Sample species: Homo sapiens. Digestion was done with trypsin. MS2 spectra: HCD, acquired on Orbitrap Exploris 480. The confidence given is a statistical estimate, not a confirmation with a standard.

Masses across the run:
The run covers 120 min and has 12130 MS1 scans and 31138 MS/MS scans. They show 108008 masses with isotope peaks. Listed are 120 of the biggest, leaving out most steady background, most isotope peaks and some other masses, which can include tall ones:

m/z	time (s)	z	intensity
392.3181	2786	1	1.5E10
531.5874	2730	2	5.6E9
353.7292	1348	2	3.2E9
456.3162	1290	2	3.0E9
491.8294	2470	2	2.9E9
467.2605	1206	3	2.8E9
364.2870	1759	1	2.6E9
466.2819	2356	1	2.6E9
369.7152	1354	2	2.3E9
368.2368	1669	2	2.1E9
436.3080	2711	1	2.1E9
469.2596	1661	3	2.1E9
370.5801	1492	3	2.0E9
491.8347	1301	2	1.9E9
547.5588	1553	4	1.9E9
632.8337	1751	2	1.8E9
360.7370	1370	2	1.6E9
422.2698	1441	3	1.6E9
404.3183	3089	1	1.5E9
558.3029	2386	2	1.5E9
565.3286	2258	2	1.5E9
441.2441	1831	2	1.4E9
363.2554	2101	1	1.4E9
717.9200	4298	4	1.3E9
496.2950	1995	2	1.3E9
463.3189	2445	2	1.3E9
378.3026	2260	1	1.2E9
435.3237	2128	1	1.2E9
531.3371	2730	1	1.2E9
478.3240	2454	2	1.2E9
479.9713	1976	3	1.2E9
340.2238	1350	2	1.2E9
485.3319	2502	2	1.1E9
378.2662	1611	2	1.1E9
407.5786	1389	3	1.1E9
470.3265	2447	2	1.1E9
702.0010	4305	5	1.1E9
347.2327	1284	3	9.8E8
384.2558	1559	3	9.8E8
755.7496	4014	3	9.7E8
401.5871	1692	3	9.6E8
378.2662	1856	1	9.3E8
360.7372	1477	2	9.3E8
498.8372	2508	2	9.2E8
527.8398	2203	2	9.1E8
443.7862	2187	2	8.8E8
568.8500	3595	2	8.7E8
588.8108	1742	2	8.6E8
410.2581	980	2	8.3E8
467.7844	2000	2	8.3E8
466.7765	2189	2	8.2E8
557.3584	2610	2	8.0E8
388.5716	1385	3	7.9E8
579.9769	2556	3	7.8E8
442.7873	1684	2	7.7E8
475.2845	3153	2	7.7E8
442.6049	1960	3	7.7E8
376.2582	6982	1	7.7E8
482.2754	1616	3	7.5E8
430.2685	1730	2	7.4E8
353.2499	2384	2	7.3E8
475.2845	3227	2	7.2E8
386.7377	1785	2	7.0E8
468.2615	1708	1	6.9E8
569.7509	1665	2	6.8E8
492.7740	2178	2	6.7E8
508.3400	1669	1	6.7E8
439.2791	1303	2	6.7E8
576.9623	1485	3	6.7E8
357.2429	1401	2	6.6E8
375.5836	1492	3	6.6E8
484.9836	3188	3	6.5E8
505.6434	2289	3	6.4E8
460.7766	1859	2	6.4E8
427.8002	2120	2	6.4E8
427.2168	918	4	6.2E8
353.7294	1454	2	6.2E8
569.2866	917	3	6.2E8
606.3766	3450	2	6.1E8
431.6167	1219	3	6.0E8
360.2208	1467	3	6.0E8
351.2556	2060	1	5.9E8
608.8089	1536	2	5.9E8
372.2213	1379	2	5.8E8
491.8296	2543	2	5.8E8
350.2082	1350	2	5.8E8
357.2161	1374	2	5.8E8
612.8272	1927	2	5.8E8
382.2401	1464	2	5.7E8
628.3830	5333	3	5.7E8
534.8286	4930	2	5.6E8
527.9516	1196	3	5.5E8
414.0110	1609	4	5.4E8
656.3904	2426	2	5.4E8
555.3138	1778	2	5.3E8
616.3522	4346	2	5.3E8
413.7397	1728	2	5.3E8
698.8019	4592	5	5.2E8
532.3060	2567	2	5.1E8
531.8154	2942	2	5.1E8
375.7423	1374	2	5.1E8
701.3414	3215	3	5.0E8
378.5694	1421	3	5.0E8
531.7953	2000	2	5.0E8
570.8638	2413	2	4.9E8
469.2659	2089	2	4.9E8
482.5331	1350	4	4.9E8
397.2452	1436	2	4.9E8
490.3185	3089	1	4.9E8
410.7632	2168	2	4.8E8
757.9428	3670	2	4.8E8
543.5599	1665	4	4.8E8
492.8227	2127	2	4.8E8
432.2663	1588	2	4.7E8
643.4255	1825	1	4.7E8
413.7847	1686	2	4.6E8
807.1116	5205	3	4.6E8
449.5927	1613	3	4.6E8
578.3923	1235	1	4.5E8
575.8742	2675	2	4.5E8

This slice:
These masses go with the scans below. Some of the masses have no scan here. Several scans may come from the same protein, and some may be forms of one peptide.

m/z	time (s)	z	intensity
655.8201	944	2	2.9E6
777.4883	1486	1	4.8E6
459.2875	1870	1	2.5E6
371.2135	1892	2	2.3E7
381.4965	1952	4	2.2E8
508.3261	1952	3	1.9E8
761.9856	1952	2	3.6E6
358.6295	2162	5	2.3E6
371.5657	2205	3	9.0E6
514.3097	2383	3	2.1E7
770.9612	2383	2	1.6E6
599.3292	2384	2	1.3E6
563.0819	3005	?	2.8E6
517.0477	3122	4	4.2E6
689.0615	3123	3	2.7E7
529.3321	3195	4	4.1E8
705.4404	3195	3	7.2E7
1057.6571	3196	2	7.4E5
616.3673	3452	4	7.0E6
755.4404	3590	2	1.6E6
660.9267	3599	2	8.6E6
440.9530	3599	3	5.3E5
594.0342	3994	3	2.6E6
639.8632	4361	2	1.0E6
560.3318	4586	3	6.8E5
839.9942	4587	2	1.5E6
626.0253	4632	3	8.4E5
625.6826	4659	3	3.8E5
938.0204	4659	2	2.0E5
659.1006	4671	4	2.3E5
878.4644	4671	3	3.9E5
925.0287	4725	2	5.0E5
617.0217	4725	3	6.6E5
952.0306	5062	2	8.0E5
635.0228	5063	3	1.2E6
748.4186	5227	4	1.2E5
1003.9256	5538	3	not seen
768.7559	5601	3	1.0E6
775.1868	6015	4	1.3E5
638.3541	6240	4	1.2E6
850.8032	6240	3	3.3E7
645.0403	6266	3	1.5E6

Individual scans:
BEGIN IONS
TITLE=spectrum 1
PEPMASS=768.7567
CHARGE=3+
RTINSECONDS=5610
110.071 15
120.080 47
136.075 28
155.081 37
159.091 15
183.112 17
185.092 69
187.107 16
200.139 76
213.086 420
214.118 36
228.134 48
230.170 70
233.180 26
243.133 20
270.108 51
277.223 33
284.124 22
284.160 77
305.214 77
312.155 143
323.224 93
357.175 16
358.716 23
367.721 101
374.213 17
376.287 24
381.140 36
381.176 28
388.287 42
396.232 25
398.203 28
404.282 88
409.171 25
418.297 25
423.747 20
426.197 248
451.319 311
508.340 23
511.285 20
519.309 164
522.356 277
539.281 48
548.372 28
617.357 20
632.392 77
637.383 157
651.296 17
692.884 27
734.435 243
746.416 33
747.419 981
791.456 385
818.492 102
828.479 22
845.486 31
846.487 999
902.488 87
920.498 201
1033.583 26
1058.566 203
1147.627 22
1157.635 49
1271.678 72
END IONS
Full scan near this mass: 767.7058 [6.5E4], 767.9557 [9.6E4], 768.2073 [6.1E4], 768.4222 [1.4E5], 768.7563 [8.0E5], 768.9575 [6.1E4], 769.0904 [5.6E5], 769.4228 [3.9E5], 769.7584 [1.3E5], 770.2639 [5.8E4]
Fragment assignments: none made
Top hit: none found

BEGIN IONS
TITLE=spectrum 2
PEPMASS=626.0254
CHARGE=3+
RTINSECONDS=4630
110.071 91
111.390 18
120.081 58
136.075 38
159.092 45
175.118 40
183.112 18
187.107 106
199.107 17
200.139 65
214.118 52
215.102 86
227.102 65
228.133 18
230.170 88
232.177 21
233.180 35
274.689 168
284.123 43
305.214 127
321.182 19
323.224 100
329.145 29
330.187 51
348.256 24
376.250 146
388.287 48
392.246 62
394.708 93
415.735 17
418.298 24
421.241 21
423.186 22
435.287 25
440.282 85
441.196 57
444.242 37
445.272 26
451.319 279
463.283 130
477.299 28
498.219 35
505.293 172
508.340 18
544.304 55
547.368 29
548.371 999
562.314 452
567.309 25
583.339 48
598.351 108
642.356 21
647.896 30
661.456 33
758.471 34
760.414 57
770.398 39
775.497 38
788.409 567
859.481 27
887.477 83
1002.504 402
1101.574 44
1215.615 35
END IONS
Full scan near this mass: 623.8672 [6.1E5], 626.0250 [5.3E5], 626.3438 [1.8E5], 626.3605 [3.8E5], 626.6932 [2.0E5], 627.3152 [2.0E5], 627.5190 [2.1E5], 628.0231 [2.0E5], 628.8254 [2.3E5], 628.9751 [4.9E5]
Fragment assignments: y1 (451.32); y2 (548.37); y2 2+ (274.69); y3 (661.46); y4 (775.50); b1 (376.25); b2 (505.29); b3 (562.31); b5 (788.41); b6 (887.48); b7 (1002.50); b8 (1101.57); b9 (1215.62); y4-NH3 (758.47); b3-H2O (544.30); b5-H2O (770.40); a1 (348.26); a2 (477.30); a5 (760.41); a6 (859.48); internal-VD-CO (187.11); internal-PE-CO (199.11); internal-NL-CO (200.14); internal-VN (214.12); internal-VD (215.10); internal-PE (227.10); internal-NL (228.13); internal-EGP (284.12); internal-DVN (329.15); internal-PEVD (441.20); whole tag (305.21)
Top hit: (+304.21)-AEGPEVDVNLPK(+304.21)
Confidence: 0.99

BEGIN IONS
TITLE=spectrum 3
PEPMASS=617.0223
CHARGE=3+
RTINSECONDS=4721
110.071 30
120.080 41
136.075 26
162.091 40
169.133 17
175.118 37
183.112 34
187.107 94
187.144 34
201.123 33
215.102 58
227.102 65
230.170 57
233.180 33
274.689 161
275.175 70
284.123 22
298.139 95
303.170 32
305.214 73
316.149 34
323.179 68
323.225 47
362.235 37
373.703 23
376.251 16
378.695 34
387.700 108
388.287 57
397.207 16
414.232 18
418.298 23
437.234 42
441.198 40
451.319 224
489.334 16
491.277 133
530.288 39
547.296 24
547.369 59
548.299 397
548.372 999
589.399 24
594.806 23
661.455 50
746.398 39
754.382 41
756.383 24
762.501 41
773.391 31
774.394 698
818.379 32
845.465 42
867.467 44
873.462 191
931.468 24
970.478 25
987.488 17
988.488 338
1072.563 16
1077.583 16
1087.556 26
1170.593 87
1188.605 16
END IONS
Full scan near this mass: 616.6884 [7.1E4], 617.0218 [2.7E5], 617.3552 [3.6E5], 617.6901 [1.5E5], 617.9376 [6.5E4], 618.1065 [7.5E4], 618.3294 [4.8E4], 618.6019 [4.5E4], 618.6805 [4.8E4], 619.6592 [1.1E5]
Fragment assignments: y1 (451.32); y2 (548.37); y2 2+ (274.69); y3 (661.46); y4 (762.50); b1 (362.24); b2 (491.28); b3 (548.30); b5 (774.39); b6 (873.46); b7 (988.49); b8 (1087.56); b9 (1188.61); b3-H2O (530.29); b5-H2O (756.38); b7-H2O (970.48); b9-H2O (1170.59); a5 (746.40); a6 (845.47); internal-VT-H2O (183.11); internal-VD-CO (187.11); internal-VT (201.12); internal-VD (215.10); internal-PE (227.10); internal-EGP (284.12); internal-DVT-H2O (298.14); internal-DVT (316.15); internal-PEVD (441.20); whole tag (305.21)
Top hit: (+304.21)-GEGPEVDVTLPK(+304.21)
Confidence: 0.99

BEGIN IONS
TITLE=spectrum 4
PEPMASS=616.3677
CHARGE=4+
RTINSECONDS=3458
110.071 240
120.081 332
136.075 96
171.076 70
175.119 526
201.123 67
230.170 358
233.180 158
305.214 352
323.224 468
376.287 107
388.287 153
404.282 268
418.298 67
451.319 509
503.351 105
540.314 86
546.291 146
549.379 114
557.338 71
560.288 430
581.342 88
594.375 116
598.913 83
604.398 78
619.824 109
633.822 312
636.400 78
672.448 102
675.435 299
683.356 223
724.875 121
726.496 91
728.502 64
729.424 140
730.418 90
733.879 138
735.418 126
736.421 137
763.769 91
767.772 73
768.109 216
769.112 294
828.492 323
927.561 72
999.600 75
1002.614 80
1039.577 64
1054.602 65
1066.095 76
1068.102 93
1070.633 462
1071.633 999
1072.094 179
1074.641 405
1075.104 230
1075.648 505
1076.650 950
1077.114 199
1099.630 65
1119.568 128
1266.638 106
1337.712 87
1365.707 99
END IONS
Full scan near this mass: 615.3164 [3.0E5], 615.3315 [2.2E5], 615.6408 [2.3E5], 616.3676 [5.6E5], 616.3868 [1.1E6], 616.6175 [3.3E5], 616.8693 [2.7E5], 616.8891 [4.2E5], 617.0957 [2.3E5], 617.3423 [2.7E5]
Fragment assignments: y1 (451.32); y4 2+ (549.38); y5 2+ (598.91); y6 2+ (672.45); b7 (1119.57); b7 2+ (560.29); b8 (1266.64); b8 2+ (633.82); b9 (1365.71); b9 2+ (683.36); b10 2+ (733.88); b4-H2O (729.42); b4-NH3 (730.42); b10-H2O 2+ (724.88); a9 (1337.71); imm(F) (120.08); whole tag (305.21)
Top hit: (+304.21)-RTNAENEFVTIK(+304.21)K(+304.21)
Confidence: 0.90
Probably mixed in: (+304.21)-VVTAPATIR (2+, m/z 616.39): y1 (175.12); b2 (503.35); y5 (557.34); b3 (604.40); b4 (675.44); y8 (828.49)

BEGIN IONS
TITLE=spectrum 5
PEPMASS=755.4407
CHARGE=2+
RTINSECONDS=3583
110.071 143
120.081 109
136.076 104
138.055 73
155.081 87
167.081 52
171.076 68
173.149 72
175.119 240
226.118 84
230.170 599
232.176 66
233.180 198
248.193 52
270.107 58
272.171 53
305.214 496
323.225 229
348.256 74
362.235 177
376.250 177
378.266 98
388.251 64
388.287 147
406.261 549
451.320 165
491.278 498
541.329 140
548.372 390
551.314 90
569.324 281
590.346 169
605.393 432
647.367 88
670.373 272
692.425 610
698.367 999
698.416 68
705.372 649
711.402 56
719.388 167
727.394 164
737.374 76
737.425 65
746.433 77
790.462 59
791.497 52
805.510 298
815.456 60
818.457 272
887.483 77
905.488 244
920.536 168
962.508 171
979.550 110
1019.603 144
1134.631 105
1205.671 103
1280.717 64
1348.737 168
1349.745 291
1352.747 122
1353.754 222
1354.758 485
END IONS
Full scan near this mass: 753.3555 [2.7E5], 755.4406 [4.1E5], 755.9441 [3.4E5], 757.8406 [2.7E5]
Fragment assignments: y1 (451.32); y2 (548.37); y3 (605.39); y4 (692.43); y5 (805.51); y6 (920.54); y7 (1019.60); y8 (1134.63); b1 (376.25); b2 (491.28); b3 (590.35); b4 (705.37); b5 (818.46); b6 (905.49); b7 (962.51); b6-H2O (887.48); a1 (348.26); a5 (790.46); p-H2O 2+ (746.43); whole tag (305.21)
Top hit: (+304.21)-ADVDISGPK(+304.21)
Confidence: 0.99

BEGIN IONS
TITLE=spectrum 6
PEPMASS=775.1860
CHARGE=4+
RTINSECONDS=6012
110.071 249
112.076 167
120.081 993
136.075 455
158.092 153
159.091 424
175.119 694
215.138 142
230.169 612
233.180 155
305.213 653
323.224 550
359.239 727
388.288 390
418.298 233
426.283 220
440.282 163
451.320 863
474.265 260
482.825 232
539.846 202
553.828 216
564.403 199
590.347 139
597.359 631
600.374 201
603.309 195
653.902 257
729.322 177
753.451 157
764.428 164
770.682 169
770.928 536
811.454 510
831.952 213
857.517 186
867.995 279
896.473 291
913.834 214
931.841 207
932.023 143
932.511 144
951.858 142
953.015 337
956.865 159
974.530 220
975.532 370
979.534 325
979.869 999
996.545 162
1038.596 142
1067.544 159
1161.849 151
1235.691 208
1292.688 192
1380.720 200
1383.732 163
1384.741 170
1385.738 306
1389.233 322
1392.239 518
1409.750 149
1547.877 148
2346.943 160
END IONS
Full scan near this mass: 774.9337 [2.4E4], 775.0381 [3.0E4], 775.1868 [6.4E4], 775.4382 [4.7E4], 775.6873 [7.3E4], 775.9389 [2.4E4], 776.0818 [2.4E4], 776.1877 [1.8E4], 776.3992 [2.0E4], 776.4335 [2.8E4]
Fragment assignments: y1 (175.12); y3 (359.24); y4 (474.27); y5 (603.31); y7 2+ (553.83); y8 (1235.69); y11 (1547.88); y12 2+ (831.95); y13 2+ (896.47); y14 2+ (953.02); y16 2+ (1067.54); b2 2+ (426.28); b3 2+ (482.83); b4 2+ (539.85); b5 2+ (597.36); b6 2+ (653.90); b9 2+ (811.45); b10 2+ (868.00); b11 2+ (932.02); b12 2+ (996.55); b16 3+ (913.83); y1-NH3 (158.09); p-H2O 4+ (770.68); p-NH3 4+ (770.93); whole tag (305.21)
Top hit: (+304.21)-NK(+304.21)LNDLEDALQQ(+0.98)AK(+304.21)EDLAR
Confidence: 0.95

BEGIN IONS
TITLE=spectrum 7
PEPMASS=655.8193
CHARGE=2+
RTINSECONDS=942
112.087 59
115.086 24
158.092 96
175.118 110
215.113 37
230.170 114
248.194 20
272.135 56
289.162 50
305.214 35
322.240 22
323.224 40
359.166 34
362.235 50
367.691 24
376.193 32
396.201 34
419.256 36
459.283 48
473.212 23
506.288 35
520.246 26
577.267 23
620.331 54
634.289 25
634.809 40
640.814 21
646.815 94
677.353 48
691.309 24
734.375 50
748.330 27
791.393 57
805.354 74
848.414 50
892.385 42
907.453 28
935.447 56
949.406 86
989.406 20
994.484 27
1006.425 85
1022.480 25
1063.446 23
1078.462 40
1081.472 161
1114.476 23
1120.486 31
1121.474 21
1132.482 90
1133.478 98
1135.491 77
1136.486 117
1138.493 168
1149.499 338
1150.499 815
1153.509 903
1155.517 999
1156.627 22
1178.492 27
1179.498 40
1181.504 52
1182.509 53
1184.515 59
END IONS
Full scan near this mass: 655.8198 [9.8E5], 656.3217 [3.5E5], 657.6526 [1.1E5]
Fragment assignments: y1 (175.12); y3 (289.16); y4 (376.19); y6 (520.25); y7 (577.27); y8 (634.29); y9 (691.31); y10 (748.33); y11 (805.35); y12 (892.39); y13 (949.41); b1 (362.24); b2 (419.26); b3 (506.29); b5 (620.33); b6 (677.35); b7 (734.38); b8 (791.39); b9 (848.41); b10 (935.45); b11 (1022.48); y1-NH3 (158.09); y2-NH3 (215.11); y3-NH3 (272.14); y4-NH3 (359.17); a10 (907.45); a11 (994.48); p-H2O 2+ (646.82); imm(R-NH3) (112.09); whole tag (305.21)
Top hit: (+304.21)-GGSGGGGGGSSGGR
Confidence: 0.99

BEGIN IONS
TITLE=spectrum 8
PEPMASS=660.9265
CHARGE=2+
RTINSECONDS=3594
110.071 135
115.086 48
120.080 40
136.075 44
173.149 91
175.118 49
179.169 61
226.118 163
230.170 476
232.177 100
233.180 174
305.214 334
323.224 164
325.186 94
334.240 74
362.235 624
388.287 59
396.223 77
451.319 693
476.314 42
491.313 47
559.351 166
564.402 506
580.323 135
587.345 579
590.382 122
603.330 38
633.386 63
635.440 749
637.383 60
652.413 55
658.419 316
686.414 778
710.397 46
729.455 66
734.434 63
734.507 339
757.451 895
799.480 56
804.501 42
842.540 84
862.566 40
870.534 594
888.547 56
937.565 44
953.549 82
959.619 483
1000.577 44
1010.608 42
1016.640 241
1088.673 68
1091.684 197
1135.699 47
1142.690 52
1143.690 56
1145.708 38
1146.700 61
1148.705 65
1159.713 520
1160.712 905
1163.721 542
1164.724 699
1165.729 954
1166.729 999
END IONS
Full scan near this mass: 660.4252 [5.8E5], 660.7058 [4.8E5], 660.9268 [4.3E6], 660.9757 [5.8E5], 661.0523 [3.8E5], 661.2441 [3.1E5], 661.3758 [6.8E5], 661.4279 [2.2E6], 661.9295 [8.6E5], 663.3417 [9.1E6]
Fragment assignments: y1 (451.32); y2 (564.40); y3 (635.44); y4 (734.51); y5 (862.57); y6 (959.62); b1 (362.24); b3 (587.35); b4 (686.41); b5 (757.45); b6 (870.53); a1 (334.24); a3 (559.35); a4 (658.42); a5 (729.46); a6 (842.54); p-NH3 2+ (652.41); internal-PQ (226.12); internal-PQV (325.19); internal-PQVA (396.22); whole tag (305.21)
Top hit: (+304.21)-GPQVALK(+304.21)
Confidence: 0.99

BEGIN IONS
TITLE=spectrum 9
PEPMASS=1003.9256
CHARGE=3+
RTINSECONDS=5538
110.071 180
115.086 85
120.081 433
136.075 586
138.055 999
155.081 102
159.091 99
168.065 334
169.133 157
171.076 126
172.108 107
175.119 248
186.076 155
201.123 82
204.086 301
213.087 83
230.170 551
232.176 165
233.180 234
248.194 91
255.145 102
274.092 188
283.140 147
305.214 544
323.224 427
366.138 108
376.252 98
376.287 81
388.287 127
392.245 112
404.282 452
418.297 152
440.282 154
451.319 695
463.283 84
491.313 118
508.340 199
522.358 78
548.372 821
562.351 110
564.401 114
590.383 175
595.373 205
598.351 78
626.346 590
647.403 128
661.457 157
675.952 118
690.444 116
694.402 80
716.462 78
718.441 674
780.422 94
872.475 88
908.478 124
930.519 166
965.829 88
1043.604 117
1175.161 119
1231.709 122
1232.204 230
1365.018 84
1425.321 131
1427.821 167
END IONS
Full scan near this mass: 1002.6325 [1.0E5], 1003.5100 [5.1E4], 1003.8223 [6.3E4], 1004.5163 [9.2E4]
Fragment assignments: y1 (451.32); y2 (548.37); y3 (661.46); y7 2+ (675.95); b1 (404.28); b2 (491.31); b3 (590.38); b4 (647.40); b5 (718.44); b7 (930.52); b8 (1043.60); b18 2+ (1175.16); b19 2+ (1231.71); a1 (376.29); a5 (690.44); whole tag (305.21); b19 2+ isotope (1232.20)
Top hit: (+304.21)-VSVGAPDLSLEASEGSIK(+304.21)LPK(+304.21)
Confidence: 0.99

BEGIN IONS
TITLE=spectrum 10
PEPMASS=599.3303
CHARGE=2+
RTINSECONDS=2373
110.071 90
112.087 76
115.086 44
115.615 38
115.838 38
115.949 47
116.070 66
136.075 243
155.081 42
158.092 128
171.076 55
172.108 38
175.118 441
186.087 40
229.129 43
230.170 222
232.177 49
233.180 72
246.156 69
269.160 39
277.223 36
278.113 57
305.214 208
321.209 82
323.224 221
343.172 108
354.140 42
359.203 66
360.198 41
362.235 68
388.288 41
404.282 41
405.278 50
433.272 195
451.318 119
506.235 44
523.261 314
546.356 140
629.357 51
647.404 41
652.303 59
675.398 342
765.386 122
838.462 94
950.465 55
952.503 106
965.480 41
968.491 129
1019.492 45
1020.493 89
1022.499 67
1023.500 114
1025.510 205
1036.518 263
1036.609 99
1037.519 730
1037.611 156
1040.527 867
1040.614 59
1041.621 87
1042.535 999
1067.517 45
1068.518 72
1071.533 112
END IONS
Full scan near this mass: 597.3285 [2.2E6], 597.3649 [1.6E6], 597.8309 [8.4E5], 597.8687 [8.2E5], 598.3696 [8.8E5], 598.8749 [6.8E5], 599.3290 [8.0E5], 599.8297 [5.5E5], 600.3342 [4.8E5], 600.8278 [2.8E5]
Fragment assignments: y1 (175.12); y2 (246.16); y3 (360.20); y4 (523.26); y5 (652.30); y6 (765.39); b1 (433.27); b2 (546.36); b3 (675.40); b4 (838.46); b5 (952.50); y1-NH3 (158.09); y2-NH3 (229.13); y3-NH3 (343.17); y4-NH3 (506.24); a1 (405.28); a3 (647.40); imm(R-NH3) (112.09); imm(Y) (136.08); whole tag (305.21)
Top hit: (+304.21)-QLEYNAR
Confidence: 0.99

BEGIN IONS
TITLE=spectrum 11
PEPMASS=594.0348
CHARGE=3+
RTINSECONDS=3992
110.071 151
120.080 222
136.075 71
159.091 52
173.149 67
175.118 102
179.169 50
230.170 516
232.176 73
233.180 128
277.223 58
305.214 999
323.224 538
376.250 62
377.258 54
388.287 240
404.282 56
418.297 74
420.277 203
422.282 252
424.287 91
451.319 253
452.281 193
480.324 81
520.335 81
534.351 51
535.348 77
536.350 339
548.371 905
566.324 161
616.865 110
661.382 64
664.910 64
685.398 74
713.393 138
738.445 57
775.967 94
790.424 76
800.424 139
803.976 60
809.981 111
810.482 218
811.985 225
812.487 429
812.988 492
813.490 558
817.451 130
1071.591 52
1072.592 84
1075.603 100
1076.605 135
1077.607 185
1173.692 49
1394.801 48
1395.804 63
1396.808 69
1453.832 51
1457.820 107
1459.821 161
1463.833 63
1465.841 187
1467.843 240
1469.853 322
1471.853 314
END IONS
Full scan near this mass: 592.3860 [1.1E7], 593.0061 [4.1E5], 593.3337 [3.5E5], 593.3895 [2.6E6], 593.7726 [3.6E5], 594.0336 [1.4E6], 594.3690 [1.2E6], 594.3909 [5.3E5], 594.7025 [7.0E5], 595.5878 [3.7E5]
Fragment assignments: y1 (451.32); y2 (548.37); y4 2+ (534.35); y6 2+ (664.91); b1 (452.28); b2 (566.32); b3 (713.39); b4 (800.42); b5 2+ (616.87); a1 (424.29); a3 (685.40); imm(F) (120.08); whole tag (305.21)
Top hit: (+304.21)-FNFSK(+304.21)PK(+304.21)
Confidence: 0.99

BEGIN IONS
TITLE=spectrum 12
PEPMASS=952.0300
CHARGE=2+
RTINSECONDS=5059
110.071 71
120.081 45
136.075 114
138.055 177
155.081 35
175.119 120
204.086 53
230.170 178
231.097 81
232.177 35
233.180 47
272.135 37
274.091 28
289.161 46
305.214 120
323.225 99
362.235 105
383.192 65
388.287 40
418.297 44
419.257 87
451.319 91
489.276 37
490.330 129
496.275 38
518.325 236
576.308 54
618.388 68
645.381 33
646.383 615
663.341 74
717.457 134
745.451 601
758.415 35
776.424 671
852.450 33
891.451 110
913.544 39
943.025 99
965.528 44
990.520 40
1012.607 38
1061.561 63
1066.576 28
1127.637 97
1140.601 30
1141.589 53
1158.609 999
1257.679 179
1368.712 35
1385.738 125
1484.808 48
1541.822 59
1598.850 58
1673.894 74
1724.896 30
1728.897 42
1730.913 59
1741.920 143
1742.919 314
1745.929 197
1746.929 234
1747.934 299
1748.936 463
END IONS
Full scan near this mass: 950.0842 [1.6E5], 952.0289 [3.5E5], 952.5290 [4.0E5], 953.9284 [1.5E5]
Fragment assignments: y1 (175.12); y3 (289.16); y5 (489.28); y6 (576.31); y7 (663.34); y8 (776.42); y9 (891.45); y10 (990.52); y11 (1061.56); y12 (1158.61); y13 (1257.68); y14 (1385.74); y15 (1484.81); y16 (1541.82); b1 (362.24); b2 (419.26); b3 (518.33); b4 (646.38); b5 (745.45); b7 (913.54); b8 (1012.61); b9 (1127.64); y3-NH3 (272.14); y8-H2O (758.42); y12-H2O (1140.60); y12-NH3 (1141.59); y14-NH3 (1368.71); a3 (490.33); a4 (618.39); a5 (717.46); p-H2O 2+ (943.03); internal-PAVD (383.19); internal-PAVDI (496.28); whole tag (305.21)
Top hit: (+304.21)-GGVQVPAVDISSSLGGR
Confidence: 0.99

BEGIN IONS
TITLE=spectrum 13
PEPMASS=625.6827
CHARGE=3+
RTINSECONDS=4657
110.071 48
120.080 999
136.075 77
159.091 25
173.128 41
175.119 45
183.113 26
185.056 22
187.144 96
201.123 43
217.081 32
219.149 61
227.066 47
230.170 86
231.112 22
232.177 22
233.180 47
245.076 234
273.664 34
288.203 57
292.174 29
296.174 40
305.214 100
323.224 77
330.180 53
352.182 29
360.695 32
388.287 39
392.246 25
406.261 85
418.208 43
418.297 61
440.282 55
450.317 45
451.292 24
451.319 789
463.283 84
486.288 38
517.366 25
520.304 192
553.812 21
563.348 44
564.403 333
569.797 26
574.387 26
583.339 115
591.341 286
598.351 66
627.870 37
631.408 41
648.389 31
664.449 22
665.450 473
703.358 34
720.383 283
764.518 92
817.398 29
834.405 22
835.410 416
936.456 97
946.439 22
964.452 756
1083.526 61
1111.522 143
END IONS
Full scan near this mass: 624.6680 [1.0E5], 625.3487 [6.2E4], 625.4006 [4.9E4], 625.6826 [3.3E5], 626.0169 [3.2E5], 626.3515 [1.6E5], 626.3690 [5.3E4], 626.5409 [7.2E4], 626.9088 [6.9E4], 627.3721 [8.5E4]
Fragment assignments: y1 (451.32); y2 (564.40); y3 (665.45); y4 (764.52); b1 (406.26); b2 (520.30); b3 (591.34); b4 (720.38); b5 (835.41); b6 (964.45); b7 (1111.52); b4-NH3 (703.36); b5-H2O (817.40); b6-H2O (946.44); a3 (563.35); a6 (936.46); a7 (1083.53); internal-VT-CO (173.13); internal-VT-H2O (183.11); internal-VT (201.12); internal-EN(+0.98)-CO (217.08); internal-EN(+0.98)-H2O (227.07); internal-EN(+0.98) (245.08); imm(F) (120.08); whole tag (305.21)
Top hit: (+304.21)-TNAEN(+0.98)EFVTIK(+304.21)
Confidence: 0.99

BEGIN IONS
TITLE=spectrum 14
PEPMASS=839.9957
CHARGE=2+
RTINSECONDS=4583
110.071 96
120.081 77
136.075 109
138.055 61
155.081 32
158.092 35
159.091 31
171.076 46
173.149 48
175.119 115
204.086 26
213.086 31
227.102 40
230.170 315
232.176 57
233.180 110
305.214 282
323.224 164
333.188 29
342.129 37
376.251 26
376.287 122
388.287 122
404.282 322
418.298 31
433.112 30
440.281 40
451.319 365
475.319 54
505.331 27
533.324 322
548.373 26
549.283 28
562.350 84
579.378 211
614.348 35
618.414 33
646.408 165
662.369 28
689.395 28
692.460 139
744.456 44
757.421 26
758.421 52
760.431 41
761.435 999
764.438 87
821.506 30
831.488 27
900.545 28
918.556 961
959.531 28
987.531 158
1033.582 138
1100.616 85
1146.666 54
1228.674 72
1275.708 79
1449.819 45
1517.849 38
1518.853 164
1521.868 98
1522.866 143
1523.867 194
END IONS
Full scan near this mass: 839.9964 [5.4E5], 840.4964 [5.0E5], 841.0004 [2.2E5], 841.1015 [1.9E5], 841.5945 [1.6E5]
Fragment assignments: y1 (451.32); y2 (579.38); y3 (692.46); y4 (821.51); y5 (918.56); y6 (1033.58); y7 (1146.67); y8 (1275.71); b1 (404.28); b2 (533.32); b3 (646.41); b4 (761.44); b6 (987.53); b7 (1100.62); b8 (1228.67); y2-NH3 (562.35); y5-H2O (900.55); a1 (376.29); a2 (505.33); a3 (618.41); a6 (959.53); p-NH3 2+ (831.49); internal-DP (213.09); internal-PE (227.10); internal-DPE (342.13); whole tag (305.21)
Top hit: (+304.21)-VEIDPEIQK(+304.21)
Confidence: 0.85
Runners-up: (+304.21)-VELDPEIQK(+304.21) 0.15
I/L variants: identical fragment masses.

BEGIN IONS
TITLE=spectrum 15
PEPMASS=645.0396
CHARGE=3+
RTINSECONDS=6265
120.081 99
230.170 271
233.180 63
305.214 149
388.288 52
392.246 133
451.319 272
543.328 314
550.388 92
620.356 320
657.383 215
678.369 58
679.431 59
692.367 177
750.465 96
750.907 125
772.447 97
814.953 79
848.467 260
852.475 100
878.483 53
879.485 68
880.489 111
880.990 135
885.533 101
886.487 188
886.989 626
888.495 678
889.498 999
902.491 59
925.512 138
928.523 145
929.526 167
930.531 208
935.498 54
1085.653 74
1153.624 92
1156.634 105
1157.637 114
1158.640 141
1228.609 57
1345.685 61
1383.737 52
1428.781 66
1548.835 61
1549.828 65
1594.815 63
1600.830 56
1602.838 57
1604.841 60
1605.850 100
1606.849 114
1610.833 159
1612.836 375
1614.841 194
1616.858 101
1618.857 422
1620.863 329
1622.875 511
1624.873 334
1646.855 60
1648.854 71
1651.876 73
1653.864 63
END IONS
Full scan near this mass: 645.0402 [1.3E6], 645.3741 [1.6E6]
Fragment assignments: none made
Top hit: no confident match

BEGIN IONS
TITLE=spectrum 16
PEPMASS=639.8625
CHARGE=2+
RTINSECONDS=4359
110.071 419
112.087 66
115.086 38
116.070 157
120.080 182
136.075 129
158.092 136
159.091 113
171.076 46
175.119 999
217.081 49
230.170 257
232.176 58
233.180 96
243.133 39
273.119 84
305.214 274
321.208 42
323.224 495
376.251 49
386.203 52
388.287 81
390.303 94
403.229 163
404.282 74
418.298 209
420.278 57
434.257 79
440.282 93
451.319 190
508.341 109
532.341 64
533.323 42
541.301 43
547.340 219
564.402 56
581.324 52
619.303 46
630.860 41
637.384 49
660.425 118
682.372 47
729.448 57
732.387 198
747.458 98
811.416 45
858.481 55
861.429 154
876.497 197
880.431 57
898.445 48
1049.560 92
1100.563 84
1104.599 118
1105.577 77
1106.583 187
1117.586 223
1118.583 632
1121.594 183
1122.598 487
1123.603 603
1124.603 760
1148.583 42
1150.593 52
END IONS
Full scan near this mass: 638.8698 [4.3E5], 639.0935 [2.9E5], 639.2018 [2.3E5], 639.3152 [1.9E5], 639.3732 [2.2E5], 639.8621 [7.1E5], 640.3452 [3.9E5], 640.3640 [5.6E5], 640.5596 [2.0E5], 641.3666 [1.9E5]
Fragment assignments: y1 (175.12); y3 (403.23); y5 (619.30); y6 (732.39); y7 (861.43); b1 (418.30); b2 (547.34); b3 (660.43); b4 (747.46); b5 (876.50); b7 (1104.60); y1-NH3 (158.09); y2-NH3 (273.12); y3-NH3 (386.20); b4-H2O (729.45); b5-H2O (858.48); a1 (390.30); p-H2O 2+ (630.86); imm(R-NH3) (112.09); whole tag (305.21)
Top hit: (+304.21)-IEISELN(+0.98)R
Confidence: 0.99

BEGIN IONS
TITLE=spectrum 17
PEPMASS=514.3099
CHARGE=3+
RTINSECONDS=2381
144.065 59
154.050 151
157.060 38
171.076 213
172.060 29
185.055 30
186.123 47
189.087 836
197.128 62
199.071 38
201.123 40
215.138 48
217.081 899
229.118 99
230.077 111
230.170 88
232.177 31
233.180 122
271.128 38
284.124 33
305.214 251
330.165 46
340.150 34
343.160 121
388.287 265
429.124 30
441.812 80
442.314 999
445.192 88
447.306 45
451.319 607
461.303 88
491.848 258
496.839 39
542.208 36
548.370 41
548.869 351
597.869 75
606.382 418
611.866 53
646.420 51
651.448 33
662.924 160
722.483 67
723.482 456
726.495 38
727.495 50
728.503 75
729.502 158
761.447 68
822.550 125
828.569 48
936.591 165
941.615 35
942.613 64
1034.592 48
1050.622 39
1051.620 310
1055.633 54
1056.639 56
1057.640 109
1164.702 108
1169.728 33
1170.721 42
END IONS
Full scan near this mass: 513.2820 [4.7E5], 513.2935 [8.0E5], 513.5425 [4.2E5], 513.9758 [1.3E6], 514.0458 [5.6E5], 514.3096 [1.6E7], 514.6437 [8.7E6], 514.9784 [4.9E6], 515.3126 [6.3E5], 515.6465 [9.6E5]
Fragment assignments: y1 (451.32); y2 2+ (442.31); y3 2+ (491.85); y4 2+ (548.87); y5 2+ (606.38); y6 2+ (662.92); b2 (217.08); b3 (330.17); b4 (445.19); y5-NH3 2+ (597.87); b2-H2O (199.07); b5-NH3 (542.21); a2 (189.09); internal-ID-CO (201.12); internal-ID (229.12); internal-DN (230.08); internal-IDN (343.16); internal-NVK(+304.21) (646.42); internal-DNVK(+304.21) (761.45); whole tag (305.21)
Top hit: SEIDNVK(+304.21)K(+304.21)
Confidence: 0.99

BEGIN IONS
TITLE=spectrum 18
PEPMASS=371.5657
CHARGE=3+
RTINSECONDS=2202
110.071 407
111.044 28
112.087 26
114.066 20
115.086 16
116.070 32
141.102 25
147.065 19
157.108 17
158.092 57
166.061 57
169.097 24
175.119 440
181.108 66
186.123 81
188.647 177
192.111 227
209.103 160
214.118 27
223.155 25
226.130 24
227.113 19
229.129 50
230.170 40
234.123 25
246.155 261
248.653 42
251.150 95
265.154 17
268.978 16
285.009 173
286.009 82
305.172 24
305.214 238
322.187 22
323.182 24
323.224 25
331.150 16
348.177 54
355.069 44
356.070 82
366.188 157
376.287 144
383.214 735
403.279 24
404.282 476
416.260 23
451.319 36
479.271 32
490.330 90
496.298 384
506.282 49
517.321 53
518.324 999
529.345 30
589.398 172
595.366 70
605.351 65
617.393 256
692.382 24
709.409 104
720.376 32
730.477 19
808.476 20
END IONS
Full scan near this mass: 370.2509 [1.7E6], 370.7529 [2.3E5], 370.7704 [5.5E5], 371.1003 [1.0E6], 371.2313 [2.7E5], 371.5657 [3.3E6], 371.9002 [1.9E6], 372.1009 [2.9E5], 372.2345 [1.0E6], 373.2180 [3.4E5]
Fragment assignments: y1 (175.12); y2 (246.16); y3 (383.21); y3 2+ (192.11); y4 (496.30); y4 2+ (248.65); y5 (595.37); y6 (709.41); b1 (404.28); b2 (518.32); b3 (617.39); b4 (730.48); y1-H2O (157.11); y1-NH3 (158.09); y2-NH3 (229.13); y3-NH3 (366.19); y4-NH3 (479.27); y6-NH3 (692.38); a1 (376.29); a2 (490.33); a3 (589.40); internal-HA-CO (181.11); internal-NV-CO (186.12); internal-HA (209.10); internal-NV (214.12); internal-IH-CO (223.16); internal-IH (251.15); internal-IHA (322.19); imm(H) (110.07); imm(R-NH3) (112.09); whole tag (305.21)
Top hit: (+304.21)-VNVIHAR
Confidence: 0.99

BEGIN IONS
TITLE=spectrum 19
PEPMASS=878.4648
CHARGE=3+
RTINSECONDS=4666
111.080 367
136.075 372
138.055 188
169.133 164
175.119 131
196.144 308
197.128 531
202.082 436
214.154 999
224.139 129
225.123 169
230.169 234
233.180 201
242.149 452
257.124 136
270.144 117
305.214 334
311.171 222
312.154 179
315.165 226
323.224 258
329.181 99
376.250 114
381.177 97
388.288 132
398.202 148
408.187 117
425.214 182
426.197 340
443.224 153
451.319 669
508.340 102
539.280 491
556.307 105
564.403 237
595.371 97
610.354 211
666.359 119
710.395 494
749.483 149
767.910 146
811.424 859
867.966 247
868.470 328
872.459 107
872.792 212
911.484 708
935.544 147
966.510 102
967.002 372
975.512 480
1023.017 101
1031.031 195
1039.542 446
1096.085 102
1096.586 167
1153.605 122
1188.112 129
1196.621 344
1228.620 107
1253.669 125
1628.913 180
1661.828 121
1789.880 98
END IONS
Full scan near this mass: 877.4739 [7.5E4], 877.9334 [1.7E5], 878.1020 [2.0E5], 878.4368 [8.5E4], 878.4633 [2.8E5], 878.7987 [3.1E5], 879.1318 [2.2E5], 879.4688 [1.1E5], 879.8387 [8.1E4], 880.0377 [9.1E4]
Fragment assignments: y1 (451.32); y2 (564.40); y4 (749.48); y6 (935.54); y8 2+ (610.35); y10 2+ (710.40); y11 2+ (767.91); y12 2+ (811.42); y13 2+ (867.97); y14 2+ (911.48); y15 2+ (975.51); y16 2+ (1039.54); y17 2+ (1096.09); y19 2+ (1196.62); b2 (242.15); b3 (329.18); b4 (443.22); b5 (556.31); y15-H2O 2+ (966.51); y15-NH3 2+ (967.00); y16-NH3 2+ (1031.03); y19-NH3 2+ (1188.11); b2-H2O (224.14); b2-NH3 (225.12); b3-H2O (311.17); b3-NH3 (312.15); b4-H2O (425.21); b4-NH3 (426.20); b5-NH3 (539.28); b6-H2O (666.36); a2 (214.15); p-H2O 3+ (872.46); p-NH3 3+ (872.79); internal-SN (202.08); internal-QQ (257.12); internal-ISN (315.17); whole tag (305.21); y13 2+ isotope (868.47); y17 2+ isotope (1096.59)
Top hit: QISNLQQSISDAEQRGENALK(+304.21)
Confidence: 0.99

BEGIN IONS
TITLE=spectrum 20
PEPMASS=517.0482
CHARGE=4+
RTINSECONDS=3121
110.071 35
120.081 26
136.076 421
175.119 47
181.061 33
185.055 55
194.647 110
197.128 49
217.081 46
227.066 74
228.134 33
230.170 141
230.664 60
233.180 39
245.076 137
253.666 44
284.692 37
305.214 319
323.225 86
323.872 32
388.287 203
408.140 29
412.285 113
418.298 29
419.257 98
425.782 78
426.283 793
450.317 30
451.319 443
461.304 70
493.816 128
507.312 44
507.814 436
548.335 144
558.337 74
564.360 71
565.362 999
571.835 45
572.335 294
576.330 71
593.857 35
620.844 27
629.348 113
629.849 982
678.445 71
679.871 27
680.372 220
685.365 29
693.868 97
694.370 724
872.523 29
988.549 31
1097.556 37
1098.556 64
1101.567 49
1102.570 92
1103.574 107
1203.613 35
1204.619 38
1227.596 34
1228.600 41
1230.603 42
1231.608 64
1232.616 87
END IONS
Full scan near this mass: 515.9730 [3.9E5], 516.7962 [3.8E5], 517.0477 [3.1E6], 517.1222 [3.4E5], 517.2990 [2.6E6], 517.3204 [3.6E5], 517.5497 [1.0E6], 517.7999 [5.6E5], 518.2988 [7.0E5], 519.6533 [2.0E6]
Fragment assignments: y1 (451.32); y2 (565.36); y3 (678.45); b1 (419.26); b2 2+ (426.28); b3 2+ (507.81); b4 2+ (572.34); b5 2+ (629.85); b6 2+ (694.37); y2-NH3 (548.34); b5-H2O 2+ (620.84); b6-H2O 2+ (685.37); internal-ED-CO (217.08); internal-ED-H2O (227.07); internal-IN (228.13); internal-ED (245.08); internal-YED (408.14); imm(Y) (136.08); whole tag (305.21)
Top hit: (+304.21)-NK(+304.21)YEDEINK(+304.21)
Confidence: 0.99

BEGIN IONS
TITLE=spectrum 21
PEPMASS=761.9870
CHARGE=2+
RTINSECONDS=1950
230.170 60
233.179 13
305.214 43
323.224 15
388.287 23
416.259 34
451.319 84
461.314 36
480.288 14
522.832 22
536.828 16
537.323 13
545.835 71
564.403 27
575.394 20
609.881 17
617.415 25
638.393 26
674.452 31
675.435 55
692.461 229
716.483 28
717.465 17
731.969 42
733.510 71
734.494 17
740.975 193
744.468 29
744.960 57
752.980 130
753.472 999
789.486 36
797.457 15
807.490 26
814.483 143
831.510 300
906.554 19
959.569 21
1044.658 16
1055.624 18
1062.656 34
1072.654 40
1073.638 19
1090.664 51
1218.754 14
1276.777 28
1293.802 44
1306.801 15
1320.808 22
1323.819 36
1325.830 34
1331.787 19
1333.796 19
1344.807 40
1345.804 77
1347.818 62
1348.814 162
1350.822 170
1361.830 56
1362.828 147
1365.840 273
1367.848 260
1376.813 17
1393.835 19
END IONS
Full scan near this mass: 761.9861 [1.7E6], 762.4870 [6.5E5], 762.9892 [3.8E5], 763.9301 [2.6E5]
Fragment assignments: y1 (451.32); y2 (564.40); y3 (692.46); y4 (807.49); y5 (906.55); y6 (1062.66); b1 (461.31); b2 (617.42); b3 (716.48); b4 (831.51); b4 2+ (416.26); b5 (959.57); b5 2+ (480.29); b6 (1072.65); b6 2+ (536.83); y3-H2O (674.45); y3-NH3 (675.44); y6-H2O 2+ (522.83); b4-NH3 (814.48); b6-NH3 (1055.62); a6 (1044.66); p-H2O 2+ (752.98); p-NH3 2+ (753.47); whole tag (305.21)
Top hit: (+304.21)-RRVDQLK(+304.21)
Confidence: 0.99

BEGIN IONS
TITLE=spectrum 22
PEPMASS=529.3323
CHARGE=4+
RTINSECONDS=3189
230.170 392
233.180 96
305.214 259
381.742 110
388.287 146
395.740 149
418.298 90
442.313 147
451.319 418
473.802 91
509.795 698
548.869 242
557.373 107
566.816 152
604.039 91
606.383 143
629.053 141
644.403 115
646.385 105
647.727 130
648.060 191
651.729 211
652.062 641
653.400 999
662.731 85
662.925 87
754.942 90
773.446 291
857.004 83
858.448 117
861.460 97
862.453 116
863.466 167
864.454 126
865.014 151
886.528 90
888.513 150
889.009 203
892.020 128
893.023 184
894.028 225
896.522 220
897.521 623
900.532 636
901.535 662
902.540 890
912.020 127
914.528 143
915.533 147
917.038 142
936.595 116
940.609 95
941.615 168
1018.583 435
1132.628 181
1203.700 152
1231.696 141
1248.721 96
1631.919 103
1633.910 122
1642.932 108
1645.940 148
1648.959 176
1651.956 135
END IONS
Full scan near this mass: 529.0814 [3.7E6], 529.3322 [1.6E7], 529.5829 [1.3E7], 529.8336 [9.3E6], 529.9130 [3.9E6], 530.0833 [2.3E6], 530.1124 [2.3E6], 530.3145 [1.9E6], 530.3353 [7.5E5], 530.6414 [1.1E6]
Against scan 17, the neutral mass is about 573.39 Da heavier. The peaks in common include that scan's y1, y2 2+, y4 2+, y5 2+ and y6 2+. Shifted by that mass: scan 17's b4 to 1018.58 (b6 here).
Fragment assignments: y1 (451.32); y2 2+ (442.31); y4 2+ (548.87); y5 2+ (606.38); y6 2+ (662.93); b1 (418.30); b4 2+ (395.74); b6 (1018.58); b6 2+ (509.80); b7 (1132.63); b7 2+ (566.82); b8 (1231.70); b2-NH3 (557.37); b3-NH3 (644.40); b4-NH3 (773.45); b5-NH3 (886.53); a8 (1203.70); whole tag (305.21)
Top hit: (+304.21)-LRSEIDNVK(+304.21)K(+304.21)
Confidence: 0.99

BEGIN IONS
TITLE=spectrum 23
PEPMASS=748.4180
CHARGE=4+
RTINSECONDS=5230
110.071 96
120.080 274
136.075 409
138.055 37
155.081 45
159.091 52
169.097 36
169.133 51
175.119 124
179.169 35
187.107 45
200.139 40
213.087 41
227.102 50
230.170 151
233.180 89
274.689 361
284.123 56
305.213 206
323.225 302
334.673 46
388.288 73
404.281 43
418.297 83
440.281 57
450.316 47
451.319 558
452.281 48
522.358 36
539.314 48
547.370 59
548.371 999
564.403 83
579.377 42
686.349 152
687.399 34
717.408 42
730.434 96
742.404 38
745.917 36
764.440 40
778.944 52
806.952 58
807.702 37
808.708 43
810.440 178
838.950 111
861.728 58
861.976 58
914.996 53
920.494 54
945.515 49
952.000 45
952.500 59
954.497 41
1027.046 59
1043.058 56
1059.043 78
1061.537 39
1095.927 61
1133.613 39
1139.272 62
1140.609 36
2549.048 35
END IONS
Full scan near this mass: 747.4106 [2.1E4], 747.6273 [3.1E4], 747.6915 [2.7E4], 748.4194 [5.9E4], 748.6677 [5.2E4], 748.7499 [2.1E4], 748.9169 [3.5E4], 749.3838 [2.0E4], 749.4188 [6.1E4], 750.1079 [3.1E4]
Compared with scan 2, the neutral mass is about 1114.59 Da heavier. Recurring here: that scan's y1, y2 and y2 2+.
Fragment assignments: y1 (451.32); y2 (548.37); y2 2+ (274.69); b1 (452.28); b2 (539.31); b3 (686.35); b8 2+ (745.92); b9 2+ (810.44); b10 2+ (838.95); b12 2+ (952.00); b14 2+ (1059.04); y11-NH3 2+ (742.40); internal-PG (155.08); internal-PE (227.10); internal-EGP (284.12); imm(F) (120.08); whole tag (305.21); b12 2+ isotope (952.50)
Top hit: (+304.21)-FSM(+15.99)PGFK(+304.21)AEGPEVDVNLPK(+304.21)
Confidence: 0.99

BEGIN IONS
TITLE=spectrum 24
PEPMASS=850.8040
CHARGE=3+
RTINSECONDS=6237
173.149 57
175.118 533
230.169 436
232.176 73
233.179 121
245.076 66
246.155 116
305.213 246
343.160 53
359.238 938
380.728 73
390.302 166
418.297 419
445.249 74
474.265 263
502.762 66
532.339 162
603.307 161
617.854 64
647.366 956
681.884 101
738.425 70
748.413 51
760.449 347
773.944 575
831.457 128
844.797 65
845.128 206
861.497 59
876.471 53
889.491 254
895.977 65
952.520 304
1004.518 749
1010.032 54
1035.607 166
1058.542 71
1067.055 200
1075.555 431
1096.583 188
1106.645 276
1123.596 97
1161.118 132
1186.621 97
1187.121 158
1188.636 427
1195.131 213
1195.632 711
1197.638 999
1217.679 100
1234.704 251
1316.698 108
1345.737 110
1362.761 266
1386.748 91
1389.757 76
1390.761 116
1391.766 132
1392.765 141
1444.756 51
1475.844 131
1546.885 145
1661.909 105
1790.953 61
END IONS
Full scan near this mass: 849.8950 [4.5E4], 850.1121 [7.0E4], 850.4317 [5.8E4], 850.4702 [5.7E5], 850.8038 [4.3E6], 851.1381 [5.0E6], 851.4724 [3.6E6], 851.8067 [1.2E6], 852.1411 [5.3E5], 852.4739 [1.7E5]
Relative to scan 6, this peptide measures about 547.32 Da lighter. Shared peaks include that scan's y1, y3, y4 and y5.
Fragment assignments: y1 (175.12); y2 (246.16); y3 (359.24); y4 (474.27); y5 (603.31); y6 (1035.61); y7 (1106.65); y8 (1234.70); y8 2+ (617.85); y9 (1362.76); y9 2+ (681.88); y10 (1475.84); y10 2+ (738.43); y11 (1546.89); y11 2+ (773.94); y12 (1661.91); y12 2+ (831.46); y13 (1790.95); y13 2+ (895.98); y14 2+ (952.52); y15 2+ (1010.03); y16 2+ (1067.06); b1 (418.30); b2 (532.34); b3 (647.37); b4 (760.45); b5 (889.49); b6 (1004.52); b7 (1075.56); b8 (1188.64); b9 (1316.70); b10 (1444.76); b14 2+ (1096.58); y8-NH3 (1217.68); y9-NH3 (1345.74); a1 (390.30); a5 (861.50); p-H2O 3+ (844.80); p-NH3 3+ (845.13); internal-ED (245.08); internal-NDL (343.16); internal-AK(+304.21)ED (748.41); whole tag (305.21)
Top hit: (+304.21)-LNDLEDALQQAK(+304.21)EDLAR
Confidence: 0.99

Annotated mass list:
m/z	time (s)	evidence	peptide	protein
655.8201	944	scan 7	(+304.21)-GGSGGGGGGSSGGR	KRT1 (or a close relative), a contaminant
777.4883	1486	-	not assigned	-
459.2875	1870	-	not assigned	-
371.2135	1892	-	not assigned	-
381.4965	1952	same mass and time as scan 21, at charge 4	(+304.21)-RRVDQLK(+304.21)	KRT1 (or a close relative), a contaminant
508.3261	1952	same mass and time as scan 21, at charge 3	(+304.21)-RRVDQLK(+304.21)	KRT1 (or a close relative), a contaminant
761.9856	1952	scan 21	(+304.21)-RRVDQLK(+304.21)	KRT1 (or a close relative), a contaminant
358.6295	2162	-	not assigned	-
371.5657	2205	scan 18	(+304.21)-VNVIHAR	AP2M1
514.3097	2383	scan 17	SEIDNVK(+304.21)K(+304.21)	KRT1 (or a close relative), a contaminant
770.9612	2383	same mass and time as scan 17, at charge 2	SEIDNVK(+304.21)K(+304.21)	KRT1 (or a close relative), a contaminant
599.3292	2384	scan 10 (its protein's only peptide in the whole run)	(+304.21)-QLEYNAR	PKP1 (rests on one peptide)
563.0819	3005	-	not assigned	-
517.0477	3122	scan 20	(+304.21)-NK(+304.21)YEDEINK(+304.21)	KRT1 (or a close relative), a contaminant
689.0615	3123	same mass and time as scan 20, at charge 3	(+304.21)-NK(+304.21)YEDEINK(+304.21)	KRT1 (or a close relative), a contaminant
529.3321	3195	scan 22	(+304.21)-LRSEIDNVK(+304.21)K(+304.21)	KRT1 (or a close relative), a contaminant
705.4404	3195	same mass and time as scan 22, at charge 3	(+304.21)-LRSEIDNVK(+304.21)K(+304.21)	KRT1 (or a close relative), a contaminant
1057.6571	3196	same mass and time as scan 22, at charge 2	(+304.21)-LRSEIDNVK(+304.21)K(+304.21)	KRT1 (or a close relative), a contaminant
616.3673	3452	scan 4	(+304.21)-RTNAENEFVTIK(+304.21)K(+304.21)	KRT1 (or a close relative), a contaminant
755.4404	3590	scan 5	(+304.21)-ADVDISGPK(+304.21)	AHNAK
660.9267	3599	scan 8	(+304.21)-GPQVALK(+304.21)	AHNAK
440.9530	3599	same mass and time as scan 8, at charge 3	(+304.21)-GPQVALK(+304.21)	AHNAK
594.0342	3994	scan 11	(+304.21)-FNFSK(+304.21)PK(+304.21)	AHNAK
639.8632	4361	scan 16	(+304.21)-IEISELN(+0.98)R	KRT1 (or a close relative), a contaminant
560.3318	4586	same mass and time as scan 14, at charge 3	(+304.21)-VEIDPEIQK(+304.21)	KRT1 (or a close relative), a contaminant
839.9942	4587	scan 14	(+304.21)-VEIDPEIQK(+304.21)	KRT1 (or a close relative), a contaminant
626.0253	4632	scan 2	(+304.21)-AEGPEVDVNLPK(+304.21)	AHNAK
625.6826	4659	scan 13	(+304.21)-TNAEN(+0.98)EFVTIK(+304.21)	KRT1 (or a close relative), a contaminant
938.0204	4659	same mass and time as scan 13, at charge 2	(+304.21)-TNAEN(+0.98)EFVTIK(+304.21)	KRT1 (or a close relative), a contaminant
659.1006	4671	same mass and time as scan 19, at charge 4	QISNLQQSISDAEQRGENALK(+304.21)	KRT1 (or a close relative), a contaminant
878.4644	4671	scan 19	QISNLQQSISDAEQRGENALK(+304.21)	KRT1 (or a close relative), a contaminant
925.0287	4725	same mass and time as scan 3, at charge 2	(+304.21)-GEGPEVDVTLPK(+304.21)	AHNAK
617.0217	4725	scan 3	(+304.21)-GEGPEVDVTLPK(+304.21)	AHNAK
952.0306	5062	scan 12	(+304.21)-GGVQVPAVDISSSLGGR	AHNAK
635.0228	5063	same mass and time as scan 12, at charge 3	(+304.21)-GGVQVPAVDISSSLGGR	AHNAK
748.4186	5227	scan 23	(+304.21)-FSM(+15.99)PGFK(+304.21)AEGPEVDVNLPK(+304.21)	AHNAK
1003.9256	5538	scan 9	(+304.21)-VSVGAPDLSLEASEGSIK(+304.21)LPK(+304.21)	AHNAK
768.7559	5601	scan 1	not assigned	-
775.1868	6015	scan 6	(+304.21)-NK(+304.21)LNDLEDALQQ(+0.98)AK(+304.21)EDLAR	KRT1 (or a close relative), a contaminant
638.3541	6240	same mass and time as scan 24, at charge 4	(+304.21)-LNDLEDALQQAK(+304.21)EDLAR	KRT1 (or a close relative), a contaminant
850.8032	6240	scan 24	(+304.21)-LNDLEDALQQAK(+304.21)EDLAR	KRT1 (or a close relative), a contaminant
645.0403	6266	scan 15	not assigned	-

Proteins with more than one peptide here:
- Scans 2, 3, 5, 8, 9, 11, 12 and 23: 8 peptides of Neuroblast differentiation-associated protein AHNAK (AHNAK, Q09666). These scans cover residues 271-287, 531-537, 764-784, 885-903, 3617-3628, 5385-5405 and 5717-5723 of its 5890 residues.
- Scans 4, 6, 7, 13, 14, 16, 17, 19, 20, 21, 22 and 24: 12 peptides of Keratin, type II cytoskeletal 1 (KRT1, P04264), a common contaminant. These scans cover residues 167-175, 240-246, 268-289, 396-403, 408-438, 442-460 and 589-602 of its 644 residues. 3 of the peptides could also come from a close relative.